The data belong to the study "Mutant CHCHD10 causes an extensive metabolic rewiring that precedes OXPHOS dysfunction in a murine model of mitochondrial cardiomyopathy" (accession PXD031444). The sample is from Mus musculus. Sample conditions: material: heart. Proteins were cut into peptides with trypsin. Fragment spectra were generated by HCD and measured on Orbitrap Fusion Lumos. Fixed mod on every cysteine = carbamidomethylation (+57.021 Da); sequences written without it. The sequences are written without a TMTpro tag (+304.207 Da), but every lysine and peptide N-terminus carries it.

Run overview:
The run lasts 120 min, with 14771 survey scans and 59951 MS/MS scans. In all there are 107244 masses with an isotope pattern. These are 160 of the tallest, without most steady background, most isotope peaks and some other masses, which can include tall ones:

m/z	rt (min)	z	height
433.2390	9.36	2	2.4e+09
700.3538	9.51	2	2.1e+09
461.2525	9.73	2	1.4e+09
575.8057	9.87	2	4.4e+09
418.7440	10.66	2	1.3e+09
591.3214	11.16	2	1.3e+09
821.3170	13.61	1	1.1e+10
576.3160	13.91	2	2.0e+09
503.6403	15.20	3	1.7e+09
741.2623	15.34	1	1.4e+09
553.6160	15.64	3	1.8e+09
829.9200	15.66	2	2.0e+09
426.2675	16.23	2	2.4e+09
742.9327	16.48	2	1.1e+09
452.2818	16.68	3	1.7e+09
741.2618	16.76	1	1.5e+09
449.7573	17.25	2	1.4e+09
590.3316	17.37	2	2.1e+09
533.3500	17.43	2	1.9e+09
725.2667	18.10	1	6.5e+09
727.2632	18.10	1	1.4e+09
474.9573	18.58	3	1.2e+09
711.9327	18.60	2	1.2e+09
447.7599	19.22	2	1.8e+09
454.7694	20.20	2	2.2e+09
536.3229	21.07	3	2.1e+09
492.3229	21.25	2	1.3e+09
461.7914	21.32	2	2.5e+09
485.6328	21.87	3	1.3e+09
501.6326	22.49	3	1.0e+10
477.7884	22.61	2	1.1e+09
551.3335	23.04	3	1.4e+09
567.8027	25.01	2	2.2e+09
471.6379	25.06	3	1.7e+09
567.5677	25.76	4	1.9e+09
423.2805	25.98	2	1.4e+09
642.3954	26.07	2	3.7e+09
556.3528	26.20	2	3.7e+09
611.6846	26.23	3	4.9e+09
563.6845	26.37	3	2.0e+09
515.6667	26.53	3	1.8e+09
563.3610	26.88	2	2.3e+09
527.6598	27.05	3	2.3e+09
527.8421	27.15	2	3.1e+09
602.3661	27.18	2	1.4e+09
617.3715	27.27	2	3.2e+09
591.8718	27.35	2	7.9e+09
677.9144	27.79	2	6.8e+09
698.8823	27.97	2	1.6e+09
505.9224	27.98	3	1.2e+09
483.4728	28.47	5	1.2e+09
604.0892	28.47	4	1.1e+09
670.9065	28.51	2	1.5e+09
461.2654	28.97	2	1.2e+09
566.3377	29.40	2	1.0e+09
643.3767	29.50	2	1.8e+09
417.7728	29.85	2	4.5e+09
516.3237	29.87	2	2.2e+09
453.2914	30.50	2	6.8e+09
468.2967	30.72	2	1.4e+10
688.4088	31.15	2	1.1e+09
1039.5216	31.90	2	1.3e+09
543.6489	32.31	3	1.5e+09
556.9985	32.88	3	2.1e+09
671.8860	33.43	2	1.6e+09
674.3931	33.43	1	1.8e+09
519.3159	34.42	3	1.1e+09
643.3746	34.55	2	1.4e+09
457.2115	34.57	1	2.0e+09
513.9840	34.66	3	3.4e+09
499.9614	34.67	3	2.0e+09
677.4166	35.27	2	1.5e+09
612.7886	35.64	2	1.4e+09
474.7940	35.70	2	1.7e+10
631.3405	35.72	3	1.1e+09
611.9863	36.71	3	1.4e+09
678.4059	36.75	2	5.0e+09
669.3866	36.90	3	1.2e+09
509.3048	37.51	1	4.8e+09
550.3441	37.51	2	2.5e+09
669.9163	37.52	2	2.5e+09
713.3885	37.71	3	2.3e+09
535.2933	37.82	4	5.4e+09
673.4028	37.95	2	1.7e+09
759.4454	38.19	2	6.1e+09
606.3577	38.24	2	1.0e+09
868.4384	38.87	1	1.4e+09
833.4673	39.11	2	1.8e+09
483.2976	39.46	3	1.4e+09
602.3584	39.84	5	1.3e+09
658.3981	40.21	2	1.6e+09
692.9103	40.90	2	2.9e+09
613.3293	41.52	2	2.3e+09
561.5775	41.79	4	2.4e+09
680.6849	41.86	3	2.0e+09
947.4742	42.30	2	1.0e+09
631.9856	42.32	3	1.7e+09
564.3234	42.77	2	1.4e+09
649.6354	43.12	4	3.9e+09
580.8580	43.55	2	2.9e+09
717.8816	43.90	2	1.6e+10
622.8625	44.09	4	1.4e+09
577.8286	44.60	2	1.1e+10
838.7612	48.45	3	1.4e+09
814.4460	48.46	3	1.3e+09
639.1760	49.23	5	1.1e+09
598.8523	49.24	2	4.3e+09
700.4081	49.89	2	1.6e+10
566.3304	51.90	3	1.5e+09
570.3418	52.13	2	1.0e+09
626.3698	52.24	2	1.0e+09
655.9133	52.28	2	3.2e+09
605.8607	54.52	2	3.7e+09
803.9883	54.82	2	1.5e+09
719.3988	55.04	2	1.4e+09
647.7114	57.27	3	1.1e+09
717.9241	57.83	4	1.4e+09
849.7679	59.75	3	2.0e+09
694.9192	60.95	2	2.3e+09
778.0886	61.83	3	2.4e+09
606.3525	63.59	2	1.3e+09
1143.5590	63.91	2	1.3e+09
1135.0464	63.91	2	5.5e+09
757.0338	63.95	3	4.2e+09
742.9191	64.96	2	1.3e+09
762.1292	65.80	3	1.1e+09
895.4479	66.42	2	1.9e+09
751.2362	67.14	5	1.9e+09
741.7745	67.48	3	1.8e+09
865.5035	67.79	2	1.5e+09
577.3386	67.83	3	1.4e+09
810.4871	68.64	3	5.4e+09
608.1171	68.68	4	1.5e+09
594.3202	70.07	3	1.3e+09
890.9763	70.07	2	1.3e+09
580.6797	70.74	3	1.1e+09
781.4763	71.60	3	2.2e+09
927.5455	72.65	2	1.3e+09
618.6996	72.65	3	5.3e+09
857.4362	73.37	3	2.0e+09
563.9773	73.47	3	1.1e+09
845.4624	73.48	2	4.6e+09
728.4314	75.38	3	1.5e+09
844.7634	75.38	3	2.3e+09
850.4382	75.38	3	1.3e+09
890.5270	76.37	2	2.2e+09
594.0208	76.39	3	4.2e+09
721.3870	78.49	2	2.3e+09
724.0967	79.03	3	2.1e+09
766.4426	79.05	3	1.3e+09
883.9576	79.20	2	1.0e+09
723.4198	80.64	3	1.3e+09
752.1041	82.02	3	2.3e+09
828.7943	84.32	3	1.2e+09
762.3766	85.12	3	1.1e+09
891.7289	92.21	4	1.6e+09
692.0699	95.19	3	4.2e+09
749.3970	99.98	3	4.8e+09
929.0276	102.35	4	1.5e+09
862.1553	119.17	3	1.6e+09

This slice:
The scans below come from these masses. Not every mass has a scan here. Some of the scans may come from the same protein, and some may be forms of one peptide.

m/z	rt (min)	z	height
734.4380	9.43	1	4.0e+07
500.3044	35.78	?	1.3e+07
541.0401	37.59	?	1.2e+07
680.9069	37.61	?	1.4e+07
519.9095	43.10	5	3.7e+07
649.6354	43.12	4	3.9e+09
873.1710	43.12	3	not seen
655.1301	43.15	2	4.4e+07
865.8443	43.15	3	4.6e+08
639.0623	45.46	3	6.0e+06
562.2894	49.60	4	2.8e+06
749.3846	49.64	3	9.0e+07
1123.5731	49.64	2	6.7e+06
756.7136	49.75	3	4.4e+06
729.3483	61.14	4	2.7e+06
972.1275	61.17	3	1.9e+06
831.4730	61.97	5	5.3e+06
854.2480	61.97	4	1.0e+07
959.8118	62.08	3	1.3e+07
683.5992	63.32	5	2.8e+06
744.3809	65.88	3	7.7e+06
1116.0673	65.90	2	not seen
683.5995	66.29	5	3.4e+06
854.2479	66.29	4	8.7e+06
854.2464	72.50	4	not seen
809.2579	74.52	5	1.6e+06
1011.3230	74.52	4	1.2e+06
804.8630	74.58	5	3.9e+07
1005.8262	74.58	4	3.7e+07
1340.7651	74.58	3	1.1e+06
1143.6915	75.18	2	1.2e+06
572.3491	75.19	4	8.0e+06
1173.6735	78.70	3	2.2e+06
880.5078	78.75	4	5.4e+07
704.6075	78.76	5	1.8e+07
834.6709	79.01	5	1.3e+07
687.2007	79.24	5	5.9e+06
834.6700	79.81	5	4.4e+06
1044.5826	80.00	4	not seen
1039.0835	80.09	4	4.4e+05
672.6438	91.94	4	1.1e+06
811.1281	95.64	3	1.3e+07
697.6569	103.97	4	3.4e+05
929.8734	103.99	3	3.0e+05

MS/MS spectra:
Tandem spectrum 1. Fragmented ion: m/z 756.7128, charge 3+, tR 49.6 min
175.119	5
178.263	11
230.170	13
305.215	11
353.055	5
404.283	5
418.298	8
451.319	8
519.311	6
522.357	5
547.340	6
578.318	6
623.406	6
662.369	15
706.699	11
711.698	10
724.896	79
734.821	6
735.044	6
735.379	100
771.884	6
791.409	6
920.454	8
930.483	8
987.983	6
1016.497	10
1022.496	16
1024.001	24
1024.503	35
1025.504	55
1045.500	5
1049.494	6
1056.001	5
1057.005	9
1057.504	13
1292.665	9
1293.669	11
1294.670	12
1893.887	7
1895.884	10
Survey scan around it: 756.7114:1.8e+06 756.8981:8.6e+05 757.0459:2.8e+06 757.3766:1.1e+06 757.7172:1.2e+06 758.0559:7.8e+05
ID: LEDEEEM[Oxidation]NAELTAK with a sodium ion in place of a proton (+21.982 Da); the site is not settled
Match probability: 40%
Other contenders: anything else (60%)
From: Myosin-6 (Myh6, Q02566) (or a close relative), if the peptide is right
Matched peaks: whole tag (305.22); b1 (418.30); y1 (451.32); y2 (522.36); b2 (547.34); y3 (623.41); b3 (662.37); prec-CH4SO+++ (735.38); b4 (791.41); b5 (920.45); b6 (1049.49)

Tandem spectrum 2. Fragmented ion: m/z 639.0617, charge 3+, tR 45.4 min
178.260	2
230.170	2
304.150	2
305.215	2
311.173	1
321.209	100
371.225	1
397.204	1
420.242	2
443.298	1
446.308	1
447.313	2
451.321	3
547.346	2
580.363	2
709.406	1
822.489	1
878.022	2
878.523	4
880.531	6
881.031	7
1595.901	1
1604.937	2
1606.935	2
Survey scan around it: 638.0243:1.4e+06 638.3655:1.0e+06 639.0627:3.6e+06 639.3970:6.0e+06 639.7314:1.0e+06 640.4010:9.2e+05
ID: DKLQLEEK
Match probability: 85%
Other contenders: anything else (15%)
From: Myosin-6 (Myh6, Q02566)
Matched peaks: whole tag (305.22); b1 (420.24); y1 (451.32); b4++ (547.35); y2 (580.36); y3 (709.41); y4 (822.49)

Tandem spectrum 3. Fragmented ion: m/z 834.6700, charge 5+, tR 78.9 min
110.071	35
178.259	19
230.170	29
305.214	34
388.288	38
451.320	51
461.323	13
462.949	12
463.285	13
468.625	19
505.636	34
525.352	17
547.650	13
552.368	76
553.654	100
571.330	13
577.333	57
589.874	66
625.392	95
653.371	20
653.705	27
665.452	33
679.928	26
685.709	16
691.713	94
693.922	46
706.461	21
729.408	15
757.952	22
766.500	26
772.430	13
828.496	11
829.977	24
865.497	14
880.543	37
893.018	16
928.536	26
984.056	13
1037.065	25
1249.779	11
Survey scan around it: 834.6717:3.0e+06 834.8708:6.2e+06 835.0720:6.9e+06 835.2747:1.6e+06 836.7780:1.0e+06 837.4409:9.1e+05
ID: unidentified

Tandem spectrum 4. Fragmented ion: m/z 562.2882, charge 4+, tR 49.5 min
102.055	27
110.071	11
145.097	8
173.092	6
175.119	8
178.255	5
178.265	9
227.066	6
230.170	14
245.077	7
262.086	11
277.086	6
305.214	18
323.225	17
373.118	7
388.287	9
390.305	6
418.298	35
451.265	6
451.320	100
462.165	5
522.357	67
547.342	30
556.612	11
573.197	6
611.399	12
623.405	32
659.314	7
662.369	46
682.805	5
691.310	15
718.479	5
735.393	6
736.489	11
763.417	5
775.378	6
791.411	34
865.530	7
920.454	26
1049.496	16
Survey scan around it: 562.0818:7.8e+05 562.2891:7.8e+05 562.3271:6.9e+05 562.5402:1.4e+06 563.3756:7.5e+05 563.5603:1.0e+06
ID: LEDEEEM[Oxidation]NAELTAK
Match probability: 99%
From: Myosin-6 (Myh6, Q02566) (or a close relative)
Matched peaks: imm(E) (102.06); int. TA-CO (145.10); int. TA (173.09); int. ED-H2O (227.07); int. ED (245.08); int. M[Oxidation]N (262.09); int. EM[Oxidation] (277.09); whole tag (305.21); a1 (390.31); b1 (418.30); y1 (451.32); int. EM[Oxidation]NA (462.17); y2 (522.36); b2 (547.34); y3 (623.41); b3 (662.37); y4-H2O (718.48); y4 (736.49); a4 (763.42); b4 (791.41); y5 (865.53); b5 (920.45); b6 (1049.50)

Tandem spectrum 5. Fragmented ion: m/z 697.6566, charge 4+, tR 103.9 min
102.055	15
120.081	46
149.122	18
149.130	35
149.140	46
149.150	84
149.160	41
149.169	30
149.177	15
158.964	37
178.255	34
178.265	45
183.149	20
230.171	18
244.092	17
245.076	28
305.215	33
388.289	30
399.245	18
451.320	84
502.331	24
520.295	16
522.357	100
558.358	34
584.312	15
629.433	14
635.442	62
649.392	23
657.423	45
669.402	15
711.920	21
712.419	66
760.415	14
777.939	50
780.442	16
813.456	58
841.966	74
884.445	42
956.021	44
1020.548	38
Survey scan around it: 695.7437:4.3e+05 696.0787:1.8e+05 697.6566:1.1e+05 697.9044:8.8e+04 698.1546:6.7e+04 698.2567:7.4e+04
ID: VKN[Deamidated]LTEEMAGLDEIIAK
Match probability: 90%
From: Myosin-6 (Myh6, Q02566)
Matched peaks: imm(E) (102.06); whole tag (305.22); y1 (451.32); y2 (522.36); y3 (635.44); b7++ (712.42); b8++ (777.94); b9++ (813.46); b10++ (841.97); b12++ (956.02); b13++ (1020.55)

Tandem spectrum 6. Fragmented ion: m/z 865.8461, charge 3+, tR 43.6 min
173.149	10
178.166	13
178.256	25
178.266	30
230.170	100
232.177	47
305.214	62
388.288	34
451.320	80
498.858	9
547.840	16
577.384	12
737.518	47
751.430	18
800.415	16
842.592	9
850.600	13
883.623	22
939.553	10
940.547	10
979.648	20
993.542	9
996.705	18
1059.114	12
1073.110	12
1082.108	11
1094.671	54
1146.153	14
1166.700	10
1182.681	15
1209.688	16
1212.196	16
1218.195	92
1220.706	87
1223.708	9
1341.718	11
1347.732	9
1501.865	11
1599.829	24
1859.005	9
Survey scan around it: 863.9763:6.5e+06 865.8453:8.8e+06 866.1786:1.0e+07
ID: KLEDECSELKK
Match probability: 99%
From: Myosin-6 (Myh6, Q02566) (or a close relative)
Matched peaks: whole tag (305.21); y1 (451.32); y3++ (498.86); b4++ (547.84); b1 (737.52); y7++ (751.43); b8++ (800.42); b2 (850.60); y2 (883.62); b3 (979.65); y3 (996.71); b10++ (1073.11); b4 (1094.67); b5 (1223.71); y7 (1501.87); b8 (1599.83); y10 (1859.01)

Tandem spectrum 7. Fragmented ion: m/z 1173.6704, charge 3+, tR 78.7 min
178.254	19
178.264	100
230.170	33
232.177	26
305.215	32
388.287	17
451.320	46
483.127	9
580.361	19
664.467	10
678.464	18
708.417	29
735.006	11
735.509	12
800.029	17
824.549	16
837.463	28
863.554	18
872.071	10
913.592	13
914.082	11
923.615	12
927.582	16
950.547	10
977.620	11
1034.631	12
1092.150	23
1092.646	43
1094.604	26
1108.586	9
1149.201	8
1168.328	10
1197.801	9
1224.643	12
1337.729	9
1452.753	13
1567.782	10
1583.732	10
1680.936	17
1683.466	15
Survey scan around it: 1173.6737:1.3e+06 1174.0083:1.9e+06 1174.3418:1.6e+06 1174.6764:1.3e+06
ID: SKVKLEQQVDDLEGSLEQEK
Match probability: 99%
From: Myosin-6 (Myh6, Q02566)
Matched peaks: whole tag (305.22); y1 (451.32); y2 (580.36); b4++ (678.46); y3 (708.42); b5++ (735.01); b5++ M+1 (735.51); b2 (824.55); y4 (837.46); b7++ (863.55); b3 (923.62); b8++ (927.58); y5 (950.55); b10++ (1034.63); b11++ (1092.15); b11++ M+1 (1092.65); y7 (1094.60)

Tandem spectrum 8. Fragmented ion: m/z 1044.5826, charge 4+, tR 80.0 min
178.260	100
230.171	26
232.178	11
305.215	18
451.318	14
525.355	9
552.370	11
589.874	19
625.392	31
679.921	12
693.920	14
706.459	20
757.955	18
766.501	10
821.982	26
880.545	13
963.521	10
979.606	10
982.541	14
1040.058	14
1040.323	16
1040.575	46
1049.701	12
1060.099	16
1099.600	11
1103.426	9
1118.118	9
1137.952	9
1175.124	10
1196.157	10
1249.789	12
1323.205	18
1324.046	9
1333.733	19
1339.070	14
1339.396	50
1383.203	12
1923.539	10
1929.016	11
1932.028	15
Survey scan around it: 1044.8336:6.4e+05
ID: KALQEAHQQALDDLQAEEDKVNTLTK with a sodium ion in place of a proton (+21.982 Da) (unlocalised)
Match probability: 90%
From: Myosin-6 (Myh6, Q02566) (or a close relative)
Matched peaks: whole tag (305.22); y1 (451.32); b4++ (525.36); y2 (552.37); b5++ (589.87); b6++ (625.39); b7++ (693.92); y7++ (706.46); b8++ (757.96); y4 (766.50); b9++ (821.98); y5 (880.55); y6 (979.61); b12++ (982.54); b13++ (1040.06); prec-NH3++++ (1040.32); y13-NH3++ (1040.58); b4 (1049.70); y15++ (1175.12); b16++ (1196.16); b6 (1249.79)

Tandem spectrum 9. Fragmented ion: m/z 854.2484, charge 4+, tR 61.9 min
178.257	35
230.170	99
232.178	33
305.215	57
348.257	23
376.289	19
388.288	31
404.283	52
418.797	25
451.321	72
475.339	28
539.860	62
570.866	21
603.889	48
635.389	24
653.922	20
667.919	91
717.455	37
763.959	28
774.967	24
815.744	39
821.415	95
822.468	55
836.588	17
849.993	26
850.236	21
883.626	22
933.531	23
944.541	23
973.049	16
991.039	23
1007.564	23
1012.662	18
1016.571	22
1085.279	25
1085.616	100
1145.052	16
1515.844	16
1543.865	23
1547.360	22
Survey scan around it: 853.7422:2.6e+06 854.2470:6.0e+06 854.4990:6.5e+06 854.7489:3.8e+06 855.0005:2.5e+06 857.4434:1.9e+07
ID: VKLEQQVDD[Dehydrated]LEGSLEQEKK
Match probability: 50%
Other contenders: VKLEQQVDDLE[Dehydrated]GSLEQEKK (40%)
Too few site-determining ions to place the modification firmly.
From: Myosin-6 (Myh6, Q02566) (or a close relative)
Matched peaks for the leading candidate: whole tag (305.22); a1 (376.29); b1 (404.28); b2++ (418.80); y1 (451.32); b3++ (475.34); b4++ (539.86); y4++ (570.87); b5++ (603.89); y5++ (635.39); b6++ (667.92); b7++ (717.46); y8++ (763.96); b8++ (774.97); b2 (836.59); prec-NH3++++ (849.99); y2 (883.63); y11++ (933.53); b11++ (944.54); b12++ (973.05); y12++ (991.04); b13-H2O++ (1007.56); y3 (1012.66); b13++ (1016.57)

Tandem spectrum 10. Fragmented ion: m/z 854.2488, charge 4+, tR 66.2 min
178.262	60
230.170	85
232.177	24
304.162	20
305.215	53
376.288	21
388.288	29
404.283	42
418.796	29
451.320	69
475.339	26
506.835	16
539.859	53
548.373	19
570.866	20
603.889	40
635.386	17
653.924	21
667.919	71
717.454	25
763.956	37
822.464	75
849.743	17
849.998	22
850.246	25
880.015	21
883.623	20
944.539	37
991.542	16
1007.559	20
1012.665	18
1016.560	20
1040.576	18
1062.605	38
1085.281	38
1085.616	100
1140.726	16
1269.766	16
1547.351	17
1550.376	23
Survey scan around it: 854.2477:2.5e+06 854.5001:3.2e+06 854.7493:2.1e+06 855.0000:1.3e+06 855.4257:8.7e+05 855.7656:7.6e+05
ID: VKLEQQVD[Dehydrated]DLEGSLEQEKK
Match probability: 40%
Other contenders: VKLEQQVDD[Dehydrated]LEGSLEQEKK (40%); anything else (20%)
Too few site-determining ions to place the modification firmly.
From: Myosin-6 (Myh6, Q02566) (or a close relative)
Matched peaks for the leading candidate: whole tag (305.22); a1 (376.29); b1 (404.28); b2++ (418.80); y1 (451.32); b3++ (475.34); y3++ (506.84); b4++ (539.86); y4++ (570.87); b5++ (603.89); y5++ (635.39); b6++ (667.92); b7++ (717.45); y8++ (763.96); prec-H2O++++ (849.74); prec-NH3++++ (850.00); prec-NH3++++ M+1 (850.25); b10++ (880.02); y2 (883.62); b11++ (944.54); b13-H2O++ (1007.56); y3 (1012.67); b13++ (1016.56); y13++ (1040.58); y4 (1140.73); y5 (1269.77)

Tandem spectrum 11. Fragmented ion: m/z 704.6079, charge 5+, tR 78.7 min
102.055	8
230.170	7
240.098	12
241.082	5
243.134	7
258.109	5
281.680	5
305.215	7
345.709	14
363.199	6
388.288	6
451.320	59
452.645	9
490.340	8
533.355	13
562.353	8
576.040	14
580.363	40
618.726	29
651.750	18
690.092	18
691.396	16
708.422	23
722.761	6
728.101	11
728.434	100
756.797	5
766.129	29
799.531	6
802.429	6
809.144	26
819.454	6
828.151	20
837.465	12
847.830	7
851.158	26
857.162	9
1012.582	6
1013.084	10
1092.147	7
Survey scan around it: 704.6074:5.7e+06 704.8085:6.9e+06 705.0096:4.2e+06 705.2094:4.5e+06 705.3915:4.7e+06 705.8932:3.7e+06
Same neutral mass as scan 7, in a different charge state and at about the same time. Shared peaks include that scan's b11++, y1, y2, y3 and y4.
ID: SKVKLEQQVDDLEGSLEQEK
Match probability: 99%
From: Myosin-6 (Myh6, Q02566)
Matched peaks: imm(E) (102.06); int. EQ-H2O (240.10); int. LE (243.13); int. EQ (258.11); y2-H2O++ (281.68); whole tag (305.22); y3-H2O++ (345.71); y1 (451.32); b4+++ (452.65); b5+++ (490.34); b6+++ (533.36); y2-H2O (562.35); b7+++ (576.04); y2 (580.36); b8+++ (618.73); b9+++ (651.75); b10+++ (690.09); y3-NH3 (691.40); y3 (708.42); b11+++ (728.43); b12+++ (766.13); b6++ (799.53); b13+++ (809.14); y4-H2O (819.45); b14+++ (828.15); y4 (837.47); b15+++ (857.16); b11++ (1092.15)

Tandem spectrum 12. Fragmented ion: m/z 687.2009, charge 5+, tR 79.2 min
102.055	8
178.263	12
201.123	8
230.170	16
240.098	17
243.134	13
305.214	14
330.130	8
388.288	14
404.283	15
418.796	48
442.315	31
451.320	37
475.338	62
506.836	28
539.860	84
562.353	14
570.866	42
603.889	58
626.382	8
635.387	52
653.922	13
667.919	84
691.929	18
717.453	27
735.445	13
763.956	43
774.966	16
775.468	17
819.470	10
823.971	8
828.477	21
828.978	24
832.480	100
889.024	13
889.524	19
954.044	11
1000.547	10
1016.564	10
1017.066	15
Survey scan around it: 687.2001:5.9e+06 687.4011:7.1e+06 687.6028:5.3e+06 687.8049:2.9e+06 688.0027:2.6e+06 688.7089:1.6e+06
ID: VKLEQQVDDLEGSLEQEKK
Match probability: 99%
From: Myosin-6 (Myh6, Q02566) (or a close relative)
Matched peaks: imm(E) (102.06); int. SL (201.12); int. LE (243.13); whole tag (305.21); int. VDD (330.13); b1 (404.28); b2++ (418.80); y2++ (442.32); y1 (451.32); b3++ (475.34); y3++ (506.84); b4++ (539.86); y4-NH3++ (562.35); y4++ (570.87); b5++ (603.89); y5-H2O++ (626.38); y5++ (635.39); b6++ (667.92); y6++ (691.93); b7++ (717.45); y7++ (735.45); y8++ (763.96); b8++ (774.97); b8++ M+1 (775.47); y9-H2O++ (819.47); b9-NH3++ (823.97); y9++ (828.48); y9++ M+1 (828.98); b9++ (832.48); b10++ (889.02); b10++ M+1 (889.52); b13-H2O++ (1016.56); b13-NH3++ (1017.07)

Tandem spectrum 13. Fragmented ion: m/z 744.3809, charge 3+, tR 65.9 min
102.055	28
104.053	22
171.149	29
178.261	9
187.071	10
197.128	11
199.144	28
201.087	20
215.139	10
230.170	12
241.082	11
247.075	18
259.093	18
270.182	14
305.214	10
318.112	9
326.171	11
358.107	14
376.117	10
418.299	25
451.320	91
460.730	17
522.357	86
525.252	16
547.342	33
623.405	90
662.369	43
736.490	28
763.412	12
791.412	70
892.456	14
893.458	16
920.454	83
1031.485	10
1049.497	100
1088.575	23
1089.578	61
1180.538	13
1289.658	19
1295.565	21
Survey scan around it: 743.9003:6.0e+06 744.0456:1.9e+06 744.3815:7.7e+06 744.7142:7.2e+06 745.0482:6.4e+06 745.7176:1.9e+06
Against scan 4, this peptide measures about 15.00 Da lighter. Shared peaks include scan 4's b3, b4, b5, b6, y1, y2, y3 and y4.
ID: LEDEEEMN[Deamidated]AELTAK
Match probability: 98%
From: Myosin-6 (Myh6, Q02566) (or a close relative)
Matched peaks: imm(E) (102.06); imm(M) (104.05); int. N[Deamidated]A (187.07); int. LT-H2O (197.13); int. AE (201.09); int. LT (215.14); int. EE-H2O (241.08); int. MN[Deamidated] (247.08); int. EE (259.09); whole tag (305.21); int. MN[Deamidated]A (318.11); int. EMN[Deamidated]-H2O (358.11); int. EMN[Deamidated] (376.12); b1 (418.30); y1 (451.32); y2 (522.36); b2 (547.34); y3 (623.41); b3 (662.37); y4 (736.49); a4 (763.41); b4 (791.41); a5 (892.46); b5 (920.45); b6-H2O (1031.49); b6 (1049.50); b7 (1180.54); b8 (1295.57)

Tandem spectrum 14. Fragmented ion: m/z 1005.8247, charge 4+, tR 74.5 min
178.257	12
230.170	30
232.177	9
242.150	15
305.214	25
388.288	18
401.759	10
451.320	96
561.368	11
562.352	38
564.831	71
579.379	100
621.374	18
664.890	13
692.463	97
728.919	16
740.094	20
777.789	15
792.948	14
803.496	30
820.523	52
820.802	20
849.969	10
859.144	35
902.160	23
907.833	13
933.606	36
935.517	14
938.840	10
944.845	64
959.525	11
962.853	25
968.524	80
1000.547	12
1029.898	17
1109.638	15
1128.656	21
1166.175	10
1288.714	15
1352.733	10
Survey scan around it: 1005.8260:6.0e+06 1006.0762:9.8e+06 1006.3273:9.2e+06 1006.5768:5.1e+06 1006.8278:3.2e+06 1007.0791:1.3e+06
ID: KEFDISQQNSKIEDEQALALQLQK
Match probability: 99%
From: Myosin-6 (Myh6, Q02566)
Matched peaks: int. LQ (242.15); whole tag (305.21); y1 (451.32); y2-H2O (561.37); y2-NH3 (562.35); b4++ (564.83); y2 (579.38); b5++ (621.37); b6++ (664.89); y3 (692.46); b7++ (728.92); b11+++ (740.09); b12+++ (777.79); b8++ (792.95); y4-NH3 (803.50); y4 (820.52); b13+++ (820.80); b9++ (849.97); b14+++ (859.14); b15+++ (902.16); y5 (933.61); b16+++ (944.85); b17+++ (968.52); b19+++ (1029.90); b11++ (1109.64); b4 (1128.66); b12++ (1166.18); b15++ (1352.73)

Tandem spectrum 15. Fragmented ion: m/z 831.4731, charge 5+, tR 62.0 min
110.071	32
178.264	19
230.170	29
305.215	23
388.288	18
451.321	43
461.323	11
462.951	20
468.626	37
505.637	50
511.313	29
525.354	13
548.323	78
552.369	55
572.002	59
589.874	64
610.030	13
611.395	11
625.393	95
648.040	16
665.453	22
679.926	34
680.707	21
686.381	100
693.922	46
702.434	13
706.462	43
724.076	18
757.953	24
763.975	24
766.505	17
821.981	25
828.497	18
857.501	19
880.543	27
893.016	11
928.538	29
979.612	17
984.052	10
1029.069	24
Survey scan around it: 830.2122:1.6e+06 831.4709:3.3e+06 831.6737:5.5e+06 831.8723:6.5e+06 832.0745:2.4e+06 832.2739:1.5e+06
Compared with scan 8, this peptide measures about 21.97 Da lighter. Recurring here: scan 8's b8++, b9++, y1, y2, y4, y5, y6 and y7++. Moved by the same mass, divided by the ion's charge: scan 8's b13++ to 1029.07.
ID: KALQEAHQQALDDLQAEEDKVNTLTK
Match probability: 99%
From: Myosin-6 (Myh6, Q02566) (or a close relative)
Matched peaks: imm(H) (110.07); whole tag (305.22); y1 (451.32); b3++ (461.32); b7+++ (462.95); b8+++ (505.64); b4++ (525.35); b9+++ (548.32); y2 (552.37); b10+++ (572.00); b5++ (589.87); b6++ (625.39); b12+++ (648.04); y3 (665.45); b13+++ (686.38); b7++ (693.92); y7++ (706.46); b14+++ (724.08); b8++ (757.95); y8++ (763.98); y4 (766.51); b9++ (821.98); y9++ (828.50); b10++ (857.50); y5 (880.54); y10++ (893.02); y11++ (928.54); y6 (979.61); y12-NH3++ (984.05); b13++ (1029.07)

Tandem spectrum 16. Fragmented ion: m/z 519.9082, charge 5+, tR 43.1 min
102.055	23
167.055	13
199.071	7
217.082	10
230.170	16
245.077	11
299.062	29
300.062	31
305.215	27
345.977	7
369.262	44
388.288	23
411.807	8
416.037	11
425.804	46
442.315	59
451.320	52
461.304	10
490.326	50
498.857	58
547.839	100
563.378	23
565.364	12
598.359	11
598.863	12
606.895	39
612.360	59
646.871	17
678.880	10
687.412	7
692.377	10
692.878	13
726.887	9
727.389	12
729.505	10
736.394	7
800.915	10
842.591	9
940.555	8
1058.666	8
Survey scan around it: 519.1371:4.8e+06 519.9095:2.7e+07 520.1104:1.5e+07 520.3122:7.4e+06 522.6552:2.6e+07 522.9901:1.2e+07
The same neutral mass as scan 6, in a different charge state. Shared peaks include that scan's b4++, y1 and y3++.
ID: KLEDECSELKK
Match probability: 99%
From: Myosin-6 (Myh6, Q02566) (or a close relative)
Matched peaks: imm(E) (102.06); int. SE-H2O (199.07); int. SE (217.08); int. ED (245.08); whole tag (305.22); b1++ (369.26); b2++ (425.80); y2++ (442.32); y1 (451.32); b3++ (490.33); y3++ (498.86); b4++ (547.84); y4++ (563.38); y5++ (606.90); b5++ (612.36); b6++ (692.38); b6++ M+1 (692.88); b7-H2O++ (726.89); b7-H2O++ M+1 (727.39)

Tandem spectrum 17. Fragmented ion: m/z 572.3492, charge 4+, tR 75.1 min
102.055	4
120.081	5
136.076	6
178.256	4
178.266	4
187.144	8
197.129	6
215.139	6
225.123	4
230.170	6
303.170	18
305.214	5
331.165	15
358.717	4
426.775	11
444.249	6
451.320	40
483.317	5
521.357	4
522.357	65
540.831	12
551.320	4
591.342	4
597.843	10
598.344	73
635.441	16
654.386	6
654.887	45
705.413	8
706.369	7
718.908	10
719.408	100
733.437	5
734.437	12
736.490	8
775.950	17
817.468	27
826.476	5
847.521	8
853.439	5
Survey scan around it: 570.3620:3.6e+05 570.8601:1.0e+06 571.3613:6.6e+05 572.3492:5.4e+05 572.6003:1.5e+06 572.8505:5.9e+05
ID: KDIDDLELTLAK
Match probability: 99%
From: Myosin-6 (Myh6, Q02566) (or a close relative)
Matched peaks: imm(E) (102.06); int. LT-CO (187.14); int. LT-H2O (197.13); int. LT (215.14); whole tag (305.21); b2++ (426.78); y1 (451.32); b3++ (483.32); y2 (522.36); b4++ (540.83); b5++ (598.34); y3 (635.44); b6++ (654.89); b7++ (719.41); y4 (736.49); b8++ (775.95); b9-H2O++ (817.47); b9++ (826.48)

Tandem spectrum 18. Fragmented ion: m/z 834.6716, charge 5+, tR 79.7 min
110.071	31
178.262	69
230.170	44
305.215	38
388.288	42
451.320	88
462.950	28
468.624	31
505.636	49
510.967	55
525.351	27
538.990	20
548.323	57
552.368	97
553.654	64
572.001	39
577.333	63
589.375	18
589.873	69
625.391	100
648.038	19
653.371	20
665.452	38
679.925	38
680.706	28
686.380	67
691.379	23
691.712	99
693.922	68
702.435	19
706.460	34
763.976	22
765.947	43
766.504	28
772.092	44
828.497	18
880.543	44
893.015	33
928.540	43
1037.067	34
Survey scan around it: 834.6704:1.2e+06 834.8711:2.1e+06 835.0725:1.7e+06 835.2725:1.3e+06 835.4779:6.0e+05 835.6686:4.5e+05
ID: no peptide assigned

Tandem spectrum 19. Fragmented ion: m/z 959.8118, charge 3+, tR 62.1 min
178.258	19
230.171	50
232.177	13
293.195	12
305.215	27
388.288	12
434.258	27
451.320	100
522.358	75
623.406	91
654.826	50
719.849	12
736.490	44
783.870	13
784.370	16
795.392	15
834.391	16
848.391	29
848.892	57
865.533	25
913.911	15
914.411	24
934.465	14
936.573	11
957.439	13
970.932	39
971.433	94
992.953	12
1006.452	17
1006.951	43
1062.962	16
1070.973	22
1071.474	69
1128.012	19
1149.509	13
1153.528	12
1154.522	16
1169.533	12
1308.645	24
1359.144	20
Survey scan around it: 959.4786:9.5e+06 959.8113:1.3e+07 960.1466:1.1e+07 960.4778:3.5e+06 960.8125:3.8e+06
ID: EMTERLEDEEEMNAELTAK with an M+1 precursor
Match probability: 90%
From: Myosin-6 (Myh6, Q02566) (or a close relative)
Matched peaks: whole tag (305.22); b1 (434.26); y1 (451.32); y2 (522.36); y3 (623.41); b8++ (654.83); y4 (736.49); b10++ (783.87); b10++ M+1 (784.37); b4 (795.39); b11++ (848.39); b11++ M+1 (848.89); y5 (865.53); b12++ (913.91); b12++ M+1 (914.41); b5-NH3 (934.47); y6 (936.57); b13++ (970.93); b13++ M+1 (971.43); b14++ (1006.45); b14++ M+1 (1006.95); b15++ (1070.97); b15++ M+1 (1071.47); b17-NH3++ (1169.53); b8 (1308.65)

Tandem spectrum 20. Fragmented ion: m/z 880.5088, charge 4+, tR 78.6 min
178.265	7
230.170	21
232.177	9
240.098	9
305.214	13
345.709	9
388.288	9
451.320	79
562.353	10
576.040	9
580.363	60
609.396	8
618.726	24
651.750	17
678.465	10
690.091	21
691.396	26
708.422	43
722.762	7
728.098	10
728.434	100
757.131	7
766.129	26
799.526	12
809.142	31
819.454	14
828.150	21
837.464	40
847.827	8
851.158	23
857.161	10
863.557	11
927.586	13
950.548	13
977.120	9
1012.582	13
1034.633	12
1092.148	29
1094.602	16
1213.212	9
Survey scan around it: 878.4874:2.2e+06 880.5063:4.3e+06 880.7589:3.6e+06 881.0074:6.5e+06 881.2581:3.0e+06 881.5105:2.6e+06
Same neutral mass as scan 11, at another charge and at about the same time. Recurring here: scan 11's b12+++, b13+++, b14+++, b15+++, y1, y2, y3 and y4.
ID: SKVKLEQQVDDLEGSLEQEK
Match probability: 99%
From: Myosin-6 (Myh6, Q02566)
Matched peaks: whole tag (305.21); y3-H2O++ (345.71); y1 (451.32); y2-H2O (562.35); b7+++ (576.04); y2 (580.36); b8+++ (618.73); b9+++ (651.75); b4++ (678.47); b10+++ (690.09); y3-NH3 (691.40); y3 (708.42); b11+++ (728.43); b12+++ (766.13); b6++ (799.53); b13+++ (809.14); y4-H2O (819.45); b14+++ (828.15); y4 (837.46); b15+++ (857.16); b7++ (863.56); b8++ (927.59); y5 (950.55); b9++ (977.12); b10++ (1034.63); b11++ (1092.15); y7 (1094.60); b13++ (1213.21)

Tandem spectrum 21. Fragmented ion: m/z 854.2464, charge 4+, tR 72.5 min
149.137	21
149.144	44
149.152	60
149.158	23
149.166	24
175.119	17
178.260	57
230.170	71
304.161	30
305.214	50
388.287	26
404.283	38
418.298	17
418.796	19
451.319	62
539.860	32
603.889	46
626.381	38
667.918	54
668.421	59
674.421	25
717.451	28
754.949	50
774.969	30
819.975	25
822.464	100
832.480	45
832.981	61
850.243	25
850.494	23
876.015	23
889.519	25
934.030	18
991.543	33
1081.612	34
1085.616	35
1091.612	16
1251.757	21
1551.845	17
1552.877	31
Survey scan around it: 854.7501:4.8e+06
ID: VKLEQQVDDLEGSLE[Dehydrated]QEKK
Match probability: 45%
Other contenders: VKLEQQVDDLEGSLEQE[Dehydrated]KK (45%); anything else (10%)
Too few site-determining ions to place the modification firmly.
From: Myosin-6 (Myh6, Q02566) (or a close relative)
Matched peaks for the leading candidate: whole tag (305.21); b1 (404.28); b2++ (418.80); y1 (451.32); b4++ (539.86); b5++ (603.89); y5++ (626.38); b6++ (667.92); b6++ M+1 (668.42); b7++ (717.45); y8++ (754.95); b8++ (774.97); b9++ (832.48); b9++ M+1 (832.98); y10++ (876.02); y5 (1251.76)

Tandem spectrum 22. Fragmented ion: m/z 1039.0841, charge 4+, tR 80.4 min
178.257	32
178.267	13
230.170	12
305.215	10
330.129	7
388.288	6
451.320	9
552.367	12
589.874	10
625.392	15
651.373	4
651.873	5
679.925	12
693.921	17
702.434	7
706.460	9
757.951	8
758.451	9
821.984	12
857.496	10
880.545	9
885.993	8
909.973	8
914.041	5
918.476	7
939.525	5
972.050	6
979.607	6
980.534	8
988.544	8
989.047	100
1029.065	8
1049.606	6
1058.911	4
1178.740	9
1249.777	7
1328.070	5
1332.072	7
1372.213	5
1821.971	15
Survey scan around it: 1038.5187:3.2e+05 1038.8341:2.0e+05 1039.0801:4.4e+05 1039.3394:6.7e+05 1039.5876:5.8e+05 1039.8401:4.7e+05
The same neutral mass as scan 15, at another charge, but 18 min later. The peaks in common include scan 15's b9++, b10++, b13++, y1, y2, y5, y6 and y7++.
ID: KALQEAHQQALDDLQAEEDKVNTLTK
Match probability: 99%
From: Myosin-6 (Myh6, Q02566) (or a close relative)
Matched peaks: whole tag (305.22); int. AEE (330.13); y1 (451.32); y2 (552.37); b5++ (589.87); b6++ (625.39); b7++ (693.92); y7++ (706.46); b8++ (757.95); b8++ M+1 (758.45); b9++ (821.98); b10++ (857.50); y5 (880.55); b11++ (914.04); y6 (979.61); b13++ (1029.07); b20+++ (1058.91); b5 (1178.74); b6 (1249.78)

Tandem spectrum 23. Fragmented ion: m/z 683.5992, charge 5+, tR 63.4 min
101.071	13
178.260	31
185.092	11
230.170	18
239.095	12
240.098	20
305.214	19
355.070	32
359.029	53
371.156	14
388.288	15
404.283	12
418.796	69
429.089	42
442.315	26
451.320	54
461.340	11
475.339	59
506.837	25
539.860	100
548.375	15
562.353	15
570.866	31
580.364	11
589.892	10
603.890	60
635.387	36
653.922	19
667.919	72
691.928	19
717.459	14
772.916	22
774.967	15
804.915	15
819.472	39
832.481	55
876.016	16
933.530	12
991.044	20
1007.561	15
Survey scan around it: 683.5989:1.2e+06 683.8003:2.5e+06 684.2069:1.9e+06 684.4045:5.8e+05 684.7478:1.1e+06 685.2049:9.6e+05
Relative to scan 12, the neutral mass is about 18.01 Da lighter. The peaks in common include that scan's b8++, b9++, y1, y2++, y3++, y4++, y5++ and y6++. Shifted by that mass, divided by the ion's charge: scan 12's y9++ to 819.47.
ID: VKLEQQVDDLE[Dehydrated]GSLEQEKK
Match probability: 55%
Other contenders: VKLEQQVDDLEGS[Dehydrated]LEQEKK (30%); anything else (15%)
Too few site-determining ions to place the modification firmly.
From: Myosin-6 (Myh6, Q02566) (or a close relative)
Matched peaks for the leading candidate: imm(Q) (101.07); whole tag (305.21); b1 (404.28); b2++ (418.80); y2++ (442.32); y1 (451.32); b3++ (475.34); y3++ (506.84); b4++ (539.86); y4-NH3++ (562.35); y4++ (570.87); b5++ (603.89); y5++ (635.39); b6++ (667.92); y6++ (691.93); b7++ (717.46); b8++ (774.97); y9++ (819.47); b9++ (832.48); y10++ (876.02); y11++ (933.53); y12++ (991.04); b13-H2O++ (1007.56)

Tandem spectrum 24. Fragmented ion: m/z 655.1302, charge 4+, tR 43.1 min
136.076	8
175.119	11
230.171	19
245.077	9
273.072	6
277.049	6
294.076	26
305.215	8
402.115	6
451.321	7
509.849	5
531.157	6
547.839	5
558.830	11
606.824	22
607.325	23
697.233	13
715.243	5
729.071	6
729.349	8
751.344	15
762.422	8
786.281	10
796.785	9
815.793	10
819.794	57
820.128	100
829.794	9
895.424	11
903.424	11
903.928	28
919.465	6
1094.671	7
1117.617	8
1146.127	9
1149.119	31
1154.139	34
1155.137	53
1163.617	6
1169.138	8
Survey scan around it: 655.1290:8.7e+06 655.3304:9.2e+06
ID: no peptide assigned

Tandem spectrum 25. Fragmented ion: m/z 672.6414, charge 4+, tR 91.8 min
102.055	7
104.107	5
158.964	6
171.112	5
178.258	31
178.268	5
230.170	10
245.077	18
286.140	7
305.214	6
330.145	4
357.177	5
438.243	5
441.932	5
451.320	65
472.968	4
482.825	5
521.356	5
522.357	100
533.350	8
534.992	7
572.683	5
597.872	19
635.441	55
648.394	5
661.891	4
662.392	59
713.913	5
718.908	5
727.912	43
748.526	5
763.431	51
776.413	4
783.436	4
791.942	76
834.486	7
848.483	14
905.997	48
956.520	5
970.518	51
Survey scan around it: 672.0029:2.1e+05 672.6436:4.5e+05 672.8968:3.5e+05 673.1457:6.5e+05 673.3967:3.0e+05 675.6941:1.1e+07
Compared with scan 5, the neutral mass is about 100.06 Da lighter. The peaks in common include scan 5's y1, y2 and y3. Shifted by that mass, divided by the ion's charge: scan 5's b7++ to 662.39 (b6++ here), b8++ to 727.91 (b7++ here), b9++ to 763.43 (b8++ here), b10++ to 791.94 (b9++ here), b12++ to 906.00 (b11++ here).
ID: KNLTEEMAGLDEIIAK
Match probability: 99%
From: Myosin-6 (Myh6, Q02566)
Matched peaks: imm(E) (102.06); int. GL (171.11); int. DE (245.08); int. GLD (286.14); whole tag (305.21); int. AGLD (357.18); y1 (451.32); b3++ (482.83); y2 (522.36); b4++ (533.35); b5++ (597.87); y3 (635.44); b6++ (662.39); b7-H2O++ (718.91); b7++ (727.91); y4 (748.53); b8++ (763.43); b9++ (791.94); b10++ (848.48); b11++ (906.00); b12++ (970.52)

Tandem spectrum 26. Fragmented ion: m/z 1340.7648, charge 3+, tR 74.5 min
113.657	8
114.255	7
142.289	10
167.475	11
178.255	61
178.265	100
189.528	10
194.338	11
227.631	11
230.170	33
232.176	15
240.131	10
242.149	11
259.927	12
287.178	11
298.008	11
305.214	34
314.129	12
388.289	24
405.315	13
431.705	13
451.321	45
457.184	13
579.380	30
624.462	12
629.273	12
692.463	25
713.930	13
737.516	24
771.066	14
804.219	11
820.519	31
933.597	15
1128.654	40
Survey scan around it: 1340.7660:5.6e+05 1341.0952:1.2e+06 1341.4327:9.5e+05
Same neutral mass as scan 14, in a different charge state and at about the same time. Shared peaks include scan 14's b4, y1, y2, y3, y4 and y5.
ID: KEFDISQQNSKIEDEQALALQLQK
Match probability: 90%
From: Myosin-6 (Myh6, Q02566)
Matched peaks: whole tag (305.21); y1 (451.32); y2 (579.38); y3 (692.46); b1 (737.52); y4 (820.52); y5 (933.60); b4 (1128.65)

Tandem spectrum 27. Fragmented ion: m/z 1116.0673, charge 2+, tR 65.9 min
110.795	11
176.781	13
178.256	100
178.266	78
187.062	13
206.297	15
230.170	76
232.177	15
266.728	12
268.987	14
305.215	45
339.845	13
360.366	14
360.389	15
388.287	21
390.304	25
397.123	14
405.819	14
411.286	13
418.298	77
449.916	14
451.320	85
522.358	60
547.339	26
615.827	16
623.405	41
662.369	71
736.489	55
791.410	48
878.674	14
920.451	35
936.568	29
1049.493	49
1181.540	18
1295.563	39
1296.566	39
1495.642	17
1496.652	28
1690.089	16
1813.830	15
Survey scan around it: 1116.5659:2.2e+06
Same neutral mass as scan 13, at another charge and at about the same time. The peaks in common include that scan's b4, b5, b6, b8, y1, y2, y3 and y4.
ID: LEDEEEMN[Deamidated]AELTAK
Match probability: 98%
From: Myosin-6 (Myh6, Q02566) (or a close relative)
Matched peaks: whole tag (305.22); a1 (390.30); b1 (418.30); y1 (451.32); y2 (522.36); b2 (547.34); y3 (623.41); b3 (662.37); y4 (736.49); b4 (791.41); b5 (920.45); y6 (936.57); b6 (1049.49); b8 (1295.56); b8 M+1 (1296.57); b10 (1495.64); b10 M+1 (1496.65); y13 (1813.83)

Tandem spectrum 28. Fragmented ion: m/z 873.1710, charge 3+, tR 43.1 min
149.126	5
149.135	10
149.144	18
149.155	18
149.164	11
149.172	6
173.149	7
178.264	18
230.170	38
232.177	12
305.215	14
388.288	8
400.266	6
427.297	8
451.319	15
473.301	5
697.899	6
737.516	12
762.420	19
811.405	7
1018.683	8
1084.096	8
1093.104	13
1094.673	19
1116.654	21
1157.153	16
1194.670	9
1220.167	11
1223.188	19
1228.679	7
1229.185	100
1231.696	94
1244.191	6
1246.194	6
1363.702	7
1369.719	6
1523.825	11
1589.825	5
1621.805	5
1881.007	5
Relative to scan 6, the neutral mass is about 21.97 Da heavier. Recurring here: scan 6's b1, b4 and y1. Moved by the same mass, divided by the ion's charge: scan 6's b8 to 1621.81, b8++ to 811.41, b10++ to 1084.10, y7 to 1523.83, y7++ to 762.42.
ID: KLEDECSELKK with a sodium ion in place of a proton (+21.982 Da) (unlocalised)
Match probability: 90%
From: Myosin-6 (Myh6, Q02566) (or a close relative)
Matched peaks: whole tag (305.22); y1 (451.32); y6++ (697.90); b1 (737.52); y7++ (762.42); b8++ (811.41); b10++ (1084.10); b4 (1094.67); y7 (1523.83); b8 (1621.81); y10 (1881.01)

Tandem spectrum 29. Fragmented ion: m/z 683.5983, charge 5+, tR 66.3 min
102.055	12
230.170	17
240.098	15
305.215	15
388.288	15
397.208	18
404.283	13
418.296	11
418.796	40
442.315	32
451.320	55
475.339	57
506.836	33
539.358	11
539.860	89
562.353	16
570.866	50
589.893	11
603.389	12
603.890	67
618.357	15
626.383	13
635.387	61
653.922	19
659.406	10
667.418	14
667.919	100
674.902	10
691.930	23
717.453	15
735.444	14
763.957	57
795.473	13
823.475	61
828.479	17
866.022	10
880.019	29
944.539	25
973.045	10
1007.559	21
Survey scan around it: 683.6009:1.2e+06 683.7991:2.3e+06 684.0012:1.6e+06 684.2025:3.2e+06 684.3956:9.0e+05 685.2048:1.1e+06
ID: VKLEQQVD[Dehydrated]DLEGSLEQEKK
Match probability: 45%
Other contenders: VKLEQQVDD[Dehydrated]LEGSLEQEKK (45%)
Too few site-determining ions to place the modification firmly.
From: Myosin-6 (Myh6, Q02566) (or a close relative)
Matched peaks for the leading candidate: imm(E) (102.06); whole tag (305.22); b1 (404.28); b2++ (418.80); y2++ (442.32); y1 (451.32); b3++ (475.34); y3++ (506.84); b4++ (539.86); y4-NH3++ (562.35); y4++ (570.87); b5++ (603.89); y5-H2O++ (626.38); y5++ (635.39); b6-NH3++ (659.41); b6++ (667.92); y6++ (691.93); b7++ (717.45); y7++ (735.44); y8++ (763.96); b9++ (823.48); y9++ (828.48); b10++ (880.02); b11++ (944.54); b12++ (973.05); b13-H2O++ (1007.56)

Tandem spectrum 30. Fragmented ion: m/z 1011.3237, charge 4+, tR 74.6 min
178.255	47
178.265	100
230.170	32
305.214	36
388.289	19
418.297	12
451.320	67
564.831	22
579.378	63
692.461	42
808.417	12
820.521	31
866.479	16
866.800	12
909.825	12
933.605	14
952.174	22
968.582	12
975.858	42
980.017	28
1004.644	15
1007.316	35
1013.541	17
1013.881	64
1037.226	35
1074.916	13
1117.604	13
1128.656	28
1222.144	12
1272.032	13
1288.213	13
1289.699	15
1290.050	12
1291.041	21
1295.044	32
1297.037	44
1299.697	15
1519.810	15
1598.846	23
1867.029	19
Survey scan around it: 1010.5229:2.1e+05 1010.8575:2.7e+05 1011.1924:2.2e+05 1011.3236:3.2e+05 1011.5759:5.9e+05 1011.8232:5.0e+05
ID: KEFDISQQNSKIEDEQALALQLQK and a sodium ion in place of a proton (+21.982 Da), position not fixed by the fragments
Match probability: 40%
Other contenders: anything else (60%)
From: Myosin-6 (Myh6, Q02566), if the peptide is right
Matched peaks: whole tag (305.21); y1 (451.32); b4++ (564.83); y2 (579.38); y3 (692.46); y4 (820.52); y5 (933.61); b16+++ (952.17); b17+++ (975.86); y6 (1004.64); b18+++ (1013.54); b19+++ (1037.23); b20+++ (1074.92); b21+++ (1117.60); b4 (1128.66); b14++ (1288.21); b18++ (1519.81)

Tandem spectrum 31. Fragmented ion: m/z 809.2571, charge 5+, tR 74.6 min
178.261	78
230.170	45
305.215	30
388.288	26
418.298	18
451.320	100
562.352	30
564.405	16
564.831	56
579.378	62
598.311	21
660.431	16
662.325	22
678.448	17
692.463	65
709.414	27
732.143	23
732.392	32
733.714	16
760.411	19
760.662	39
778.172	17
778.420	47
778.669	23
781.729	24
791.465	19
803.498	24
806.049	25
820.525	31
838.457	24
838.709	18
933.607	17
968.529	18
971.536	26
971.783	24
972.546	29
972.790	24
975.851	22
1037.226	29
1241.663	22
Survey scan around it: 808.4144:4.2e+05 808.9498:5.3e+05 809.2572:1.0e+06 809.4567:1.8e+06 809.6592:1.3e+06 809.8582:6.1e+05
ID: KEFDISQQNSKIEDEQALALQLQK + a sodium ion in place of a proton (+21.982 Da) (site open)
Match probability: 40%
Other contenders: anything else (60%)
From: Myosin-6 (Myh6, Q02566), if the peptide is right
Matched peaks: whole tag (305.22); y1 (451.32); y2-NH3 (562.35); b4++ (564.83); y2 (579.38); y3 (692.46); y4-NH3 (803.50); y4 (820.53); y5 (933.61); b17+++ (975.85); b19+++ (1037.23)

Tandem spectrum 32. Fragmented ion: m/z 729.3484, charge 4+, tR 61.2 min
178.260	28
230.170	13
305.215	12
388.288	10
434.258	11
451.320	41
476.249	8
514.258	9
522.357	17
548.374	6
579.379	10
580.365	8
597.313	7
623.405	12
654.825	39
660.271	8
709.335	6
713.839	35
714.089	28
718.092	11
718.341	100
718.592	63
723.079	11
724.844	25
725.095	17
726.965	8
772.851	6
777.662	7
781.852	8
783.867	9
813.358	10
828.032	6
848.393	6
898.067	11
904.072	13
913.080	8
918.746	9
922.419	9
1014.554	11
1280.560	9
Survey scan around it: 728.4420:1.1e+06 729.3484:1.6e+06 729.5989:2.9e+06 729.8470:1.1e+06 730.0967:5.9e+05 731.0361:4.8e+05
Compared with scan 4, this peptide measures about 668.24 Da heavier. Recurring here: that scan's y1, y2 and y3.
ID: EMTERLEDEEEMNAELTAK + a calcium ion in place of two protons (+37.947 Da) (site open)
Match probability: 90%
From: Myosin-6 (Myh6, Q02566) (or a close relative)
Matched peaks: whole tag (305.22); b1 (434.26); y1 (451.32); b5++ (476.25); y2 (522.36); b7++ (597.31); y3 (623.41); b8++ (654.83); prec-H2O++++ (724.84); prec-NH3++++ (725.10); b10++ (783.87); b11++ (848.39)

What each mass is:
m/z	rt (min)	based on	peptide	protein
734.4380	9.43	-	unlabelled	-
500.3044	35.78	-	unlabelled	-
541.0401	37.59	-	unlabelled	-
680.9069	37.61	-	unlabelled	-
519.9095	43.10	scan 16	KLEDECSELKK	Myh6 (or a close relative)
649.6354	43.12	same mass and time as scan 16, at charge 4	KLEDECSELKK	Myh6 (or a close relative)
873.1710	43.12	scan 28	KLEDECSELKK, carrying a sodium ion in place of a proton (+21.982 Da) at an undetermined site	Myh6 (or a close relative)
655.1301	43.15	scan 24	unlabelled	-
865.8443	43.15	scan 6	KLEDECSELKK	Myh6 (or a close relative)
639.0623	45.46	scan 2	DKLQLEEK	Myh6
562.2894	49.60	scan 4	LEDEEEM[Oxidation]NAELTAK	Myh6 (or a close relative)
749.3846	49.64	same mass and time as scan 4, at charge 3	LEDEEEM[Oxidation]NAELTAK	Myh6 (or a close relative)
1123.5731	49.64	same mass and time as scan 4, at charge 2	LEDEEEM[Oxidation]NAELTAK	Myh6 (or a close relative)
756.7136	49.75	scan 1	LEDEEEM[Oxidation]NAELTAK and a sodium ion in place of a proton (+21.982 Da), position not fixed by the fragments (only a guess)	Myh6 (or a close relative), if the peptide is right
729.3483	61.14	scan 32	EMTERLEDEEEMNAELTAK + a calcium ion in place of two protons (+37.947 Da) (site open)	Myh6 (or a close relative)
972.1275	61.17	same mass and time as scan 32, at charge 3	EMTERLEDEEEMNAELTAK with a calcium ion in place of two protons (+37.947 Da) (unlocalised)	Myh6 (or a close relative)
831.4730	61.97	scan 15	KALQEAHQQALDDLQAEEDKVNTLTK	Myh6 (or a close relative)
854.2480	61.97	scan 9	VKLEQQVDD[Dehydrated]LEGSLEQEKK (site uncertain)	Myh6 (or a close relative)
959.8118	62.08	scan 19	EMTERLEDEEEMNAELTAK with an M+1 precursor	Myh6 (or a close relative)
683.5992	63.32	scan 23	VKLEQQVDDLE[Dehydrated]GSLEQEKK (site uncertain)	Myh6 (or a close relative)
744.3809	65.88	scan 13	LEDEEEMN[Deamidated]AELTAK	Myh6 (or a close relative)
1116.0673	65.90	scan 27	LEDEEEMN[Deamidated]AELTAK	Myh6 (or a close relative)
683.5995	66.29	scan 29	VKLEQQVD[Dehydrated]DLEGSLEQEKK (site uncertain)	Myh6 (or a close relative)
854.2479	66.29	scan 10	VKLEQQVD[Dehydrated]DLEGSLEQEKK (site uncertain)	Myh6 (or a close relative)
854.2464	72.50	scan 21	VKLEQQVDDLEGSLE[Dehydrated]QEKK (site uncertain)	Myh6 (or a close relative)
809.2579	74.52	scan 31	KEFDISQQNSKIEDEQALALQLQK, carrying a sodium ion in place of a proton (+21.982 Da) at an undetermined site (only a guess)	Myh6, if the peptide is right
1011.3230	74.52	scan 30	KEFDISQQNSKIEDEQALALQLQK, carrying a sodium ion in place of a proton (+21.982 Da) at an undetermined site (only a guess)	Myh6, if the peptide is right
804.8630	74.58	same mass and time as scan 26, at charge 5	KEFDISQQNSKIEDEQALALQLQK	Myh6
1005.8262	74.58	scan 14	KEFDISQQNSKIEDEQALALQLQK	Myh6
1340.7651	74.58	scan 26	KEFDISQQNSKIEDEQALALQLQK	Myh6
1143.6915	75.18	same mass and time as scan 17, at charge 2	KDIDDLELTLAK	Myh6 (or a close relative)
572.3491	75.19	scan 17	KDIDDLELTLAK	Myh6 (or a close relative)
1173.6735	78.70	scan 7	SKVKLEQQVDDLEGSLEQEK	Myh6
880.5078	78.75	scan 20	SKVKLEQQVDDLEGSLEQEK	Myh6
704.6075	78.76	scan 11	SKVKLEQQVDDLEGSLEQEK	Myh6
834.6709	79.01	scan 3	unlabelled	-
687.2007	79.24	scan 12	VKLEQQVDDLEGSLEQEKK	Myh6 (or a close relative)
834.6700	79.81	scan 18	unlabelled	-
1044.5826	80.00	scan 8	KALQEAHQQALDDLQAEEDKVNTLTK + a sodium ion in place of a proton (+21.982 Da) (site open)	Myh6 (or a close relative)
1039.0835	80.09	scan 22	KALQEAHQQALDDLQAEEDKVNTLTK	Myh6 (or a close relative)
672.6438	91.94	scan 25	KNLTEEMAGLDEIIAK	Myh6
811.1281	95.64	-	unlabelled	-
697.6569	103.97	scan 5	VKN[Deamidated]LTEEMAGLDEIIAK	Myh6
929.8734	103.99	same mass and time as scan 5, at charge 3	VKN[Deamidated]LTEEMAGLDEIIAK	Myh6

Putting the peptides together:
- Scans 2, 4, 5, 6, 7, 8, 9, 10, 11, 12, 13, 14, 15, 16, 17, 19, 20, 21, 22, 23, 25, 26, 27, 28, 29 and 32: 11 peptides of Myosin-6 (Myh6, Q02566). These scans cover residues 923-941, 944-965, 977-993, 999-1045, 1074-1081 and 1085-1108 of its 1938 residues. 6 of the peptides could also come from a close relative. Scans 1, 30 and 31 may belong here too.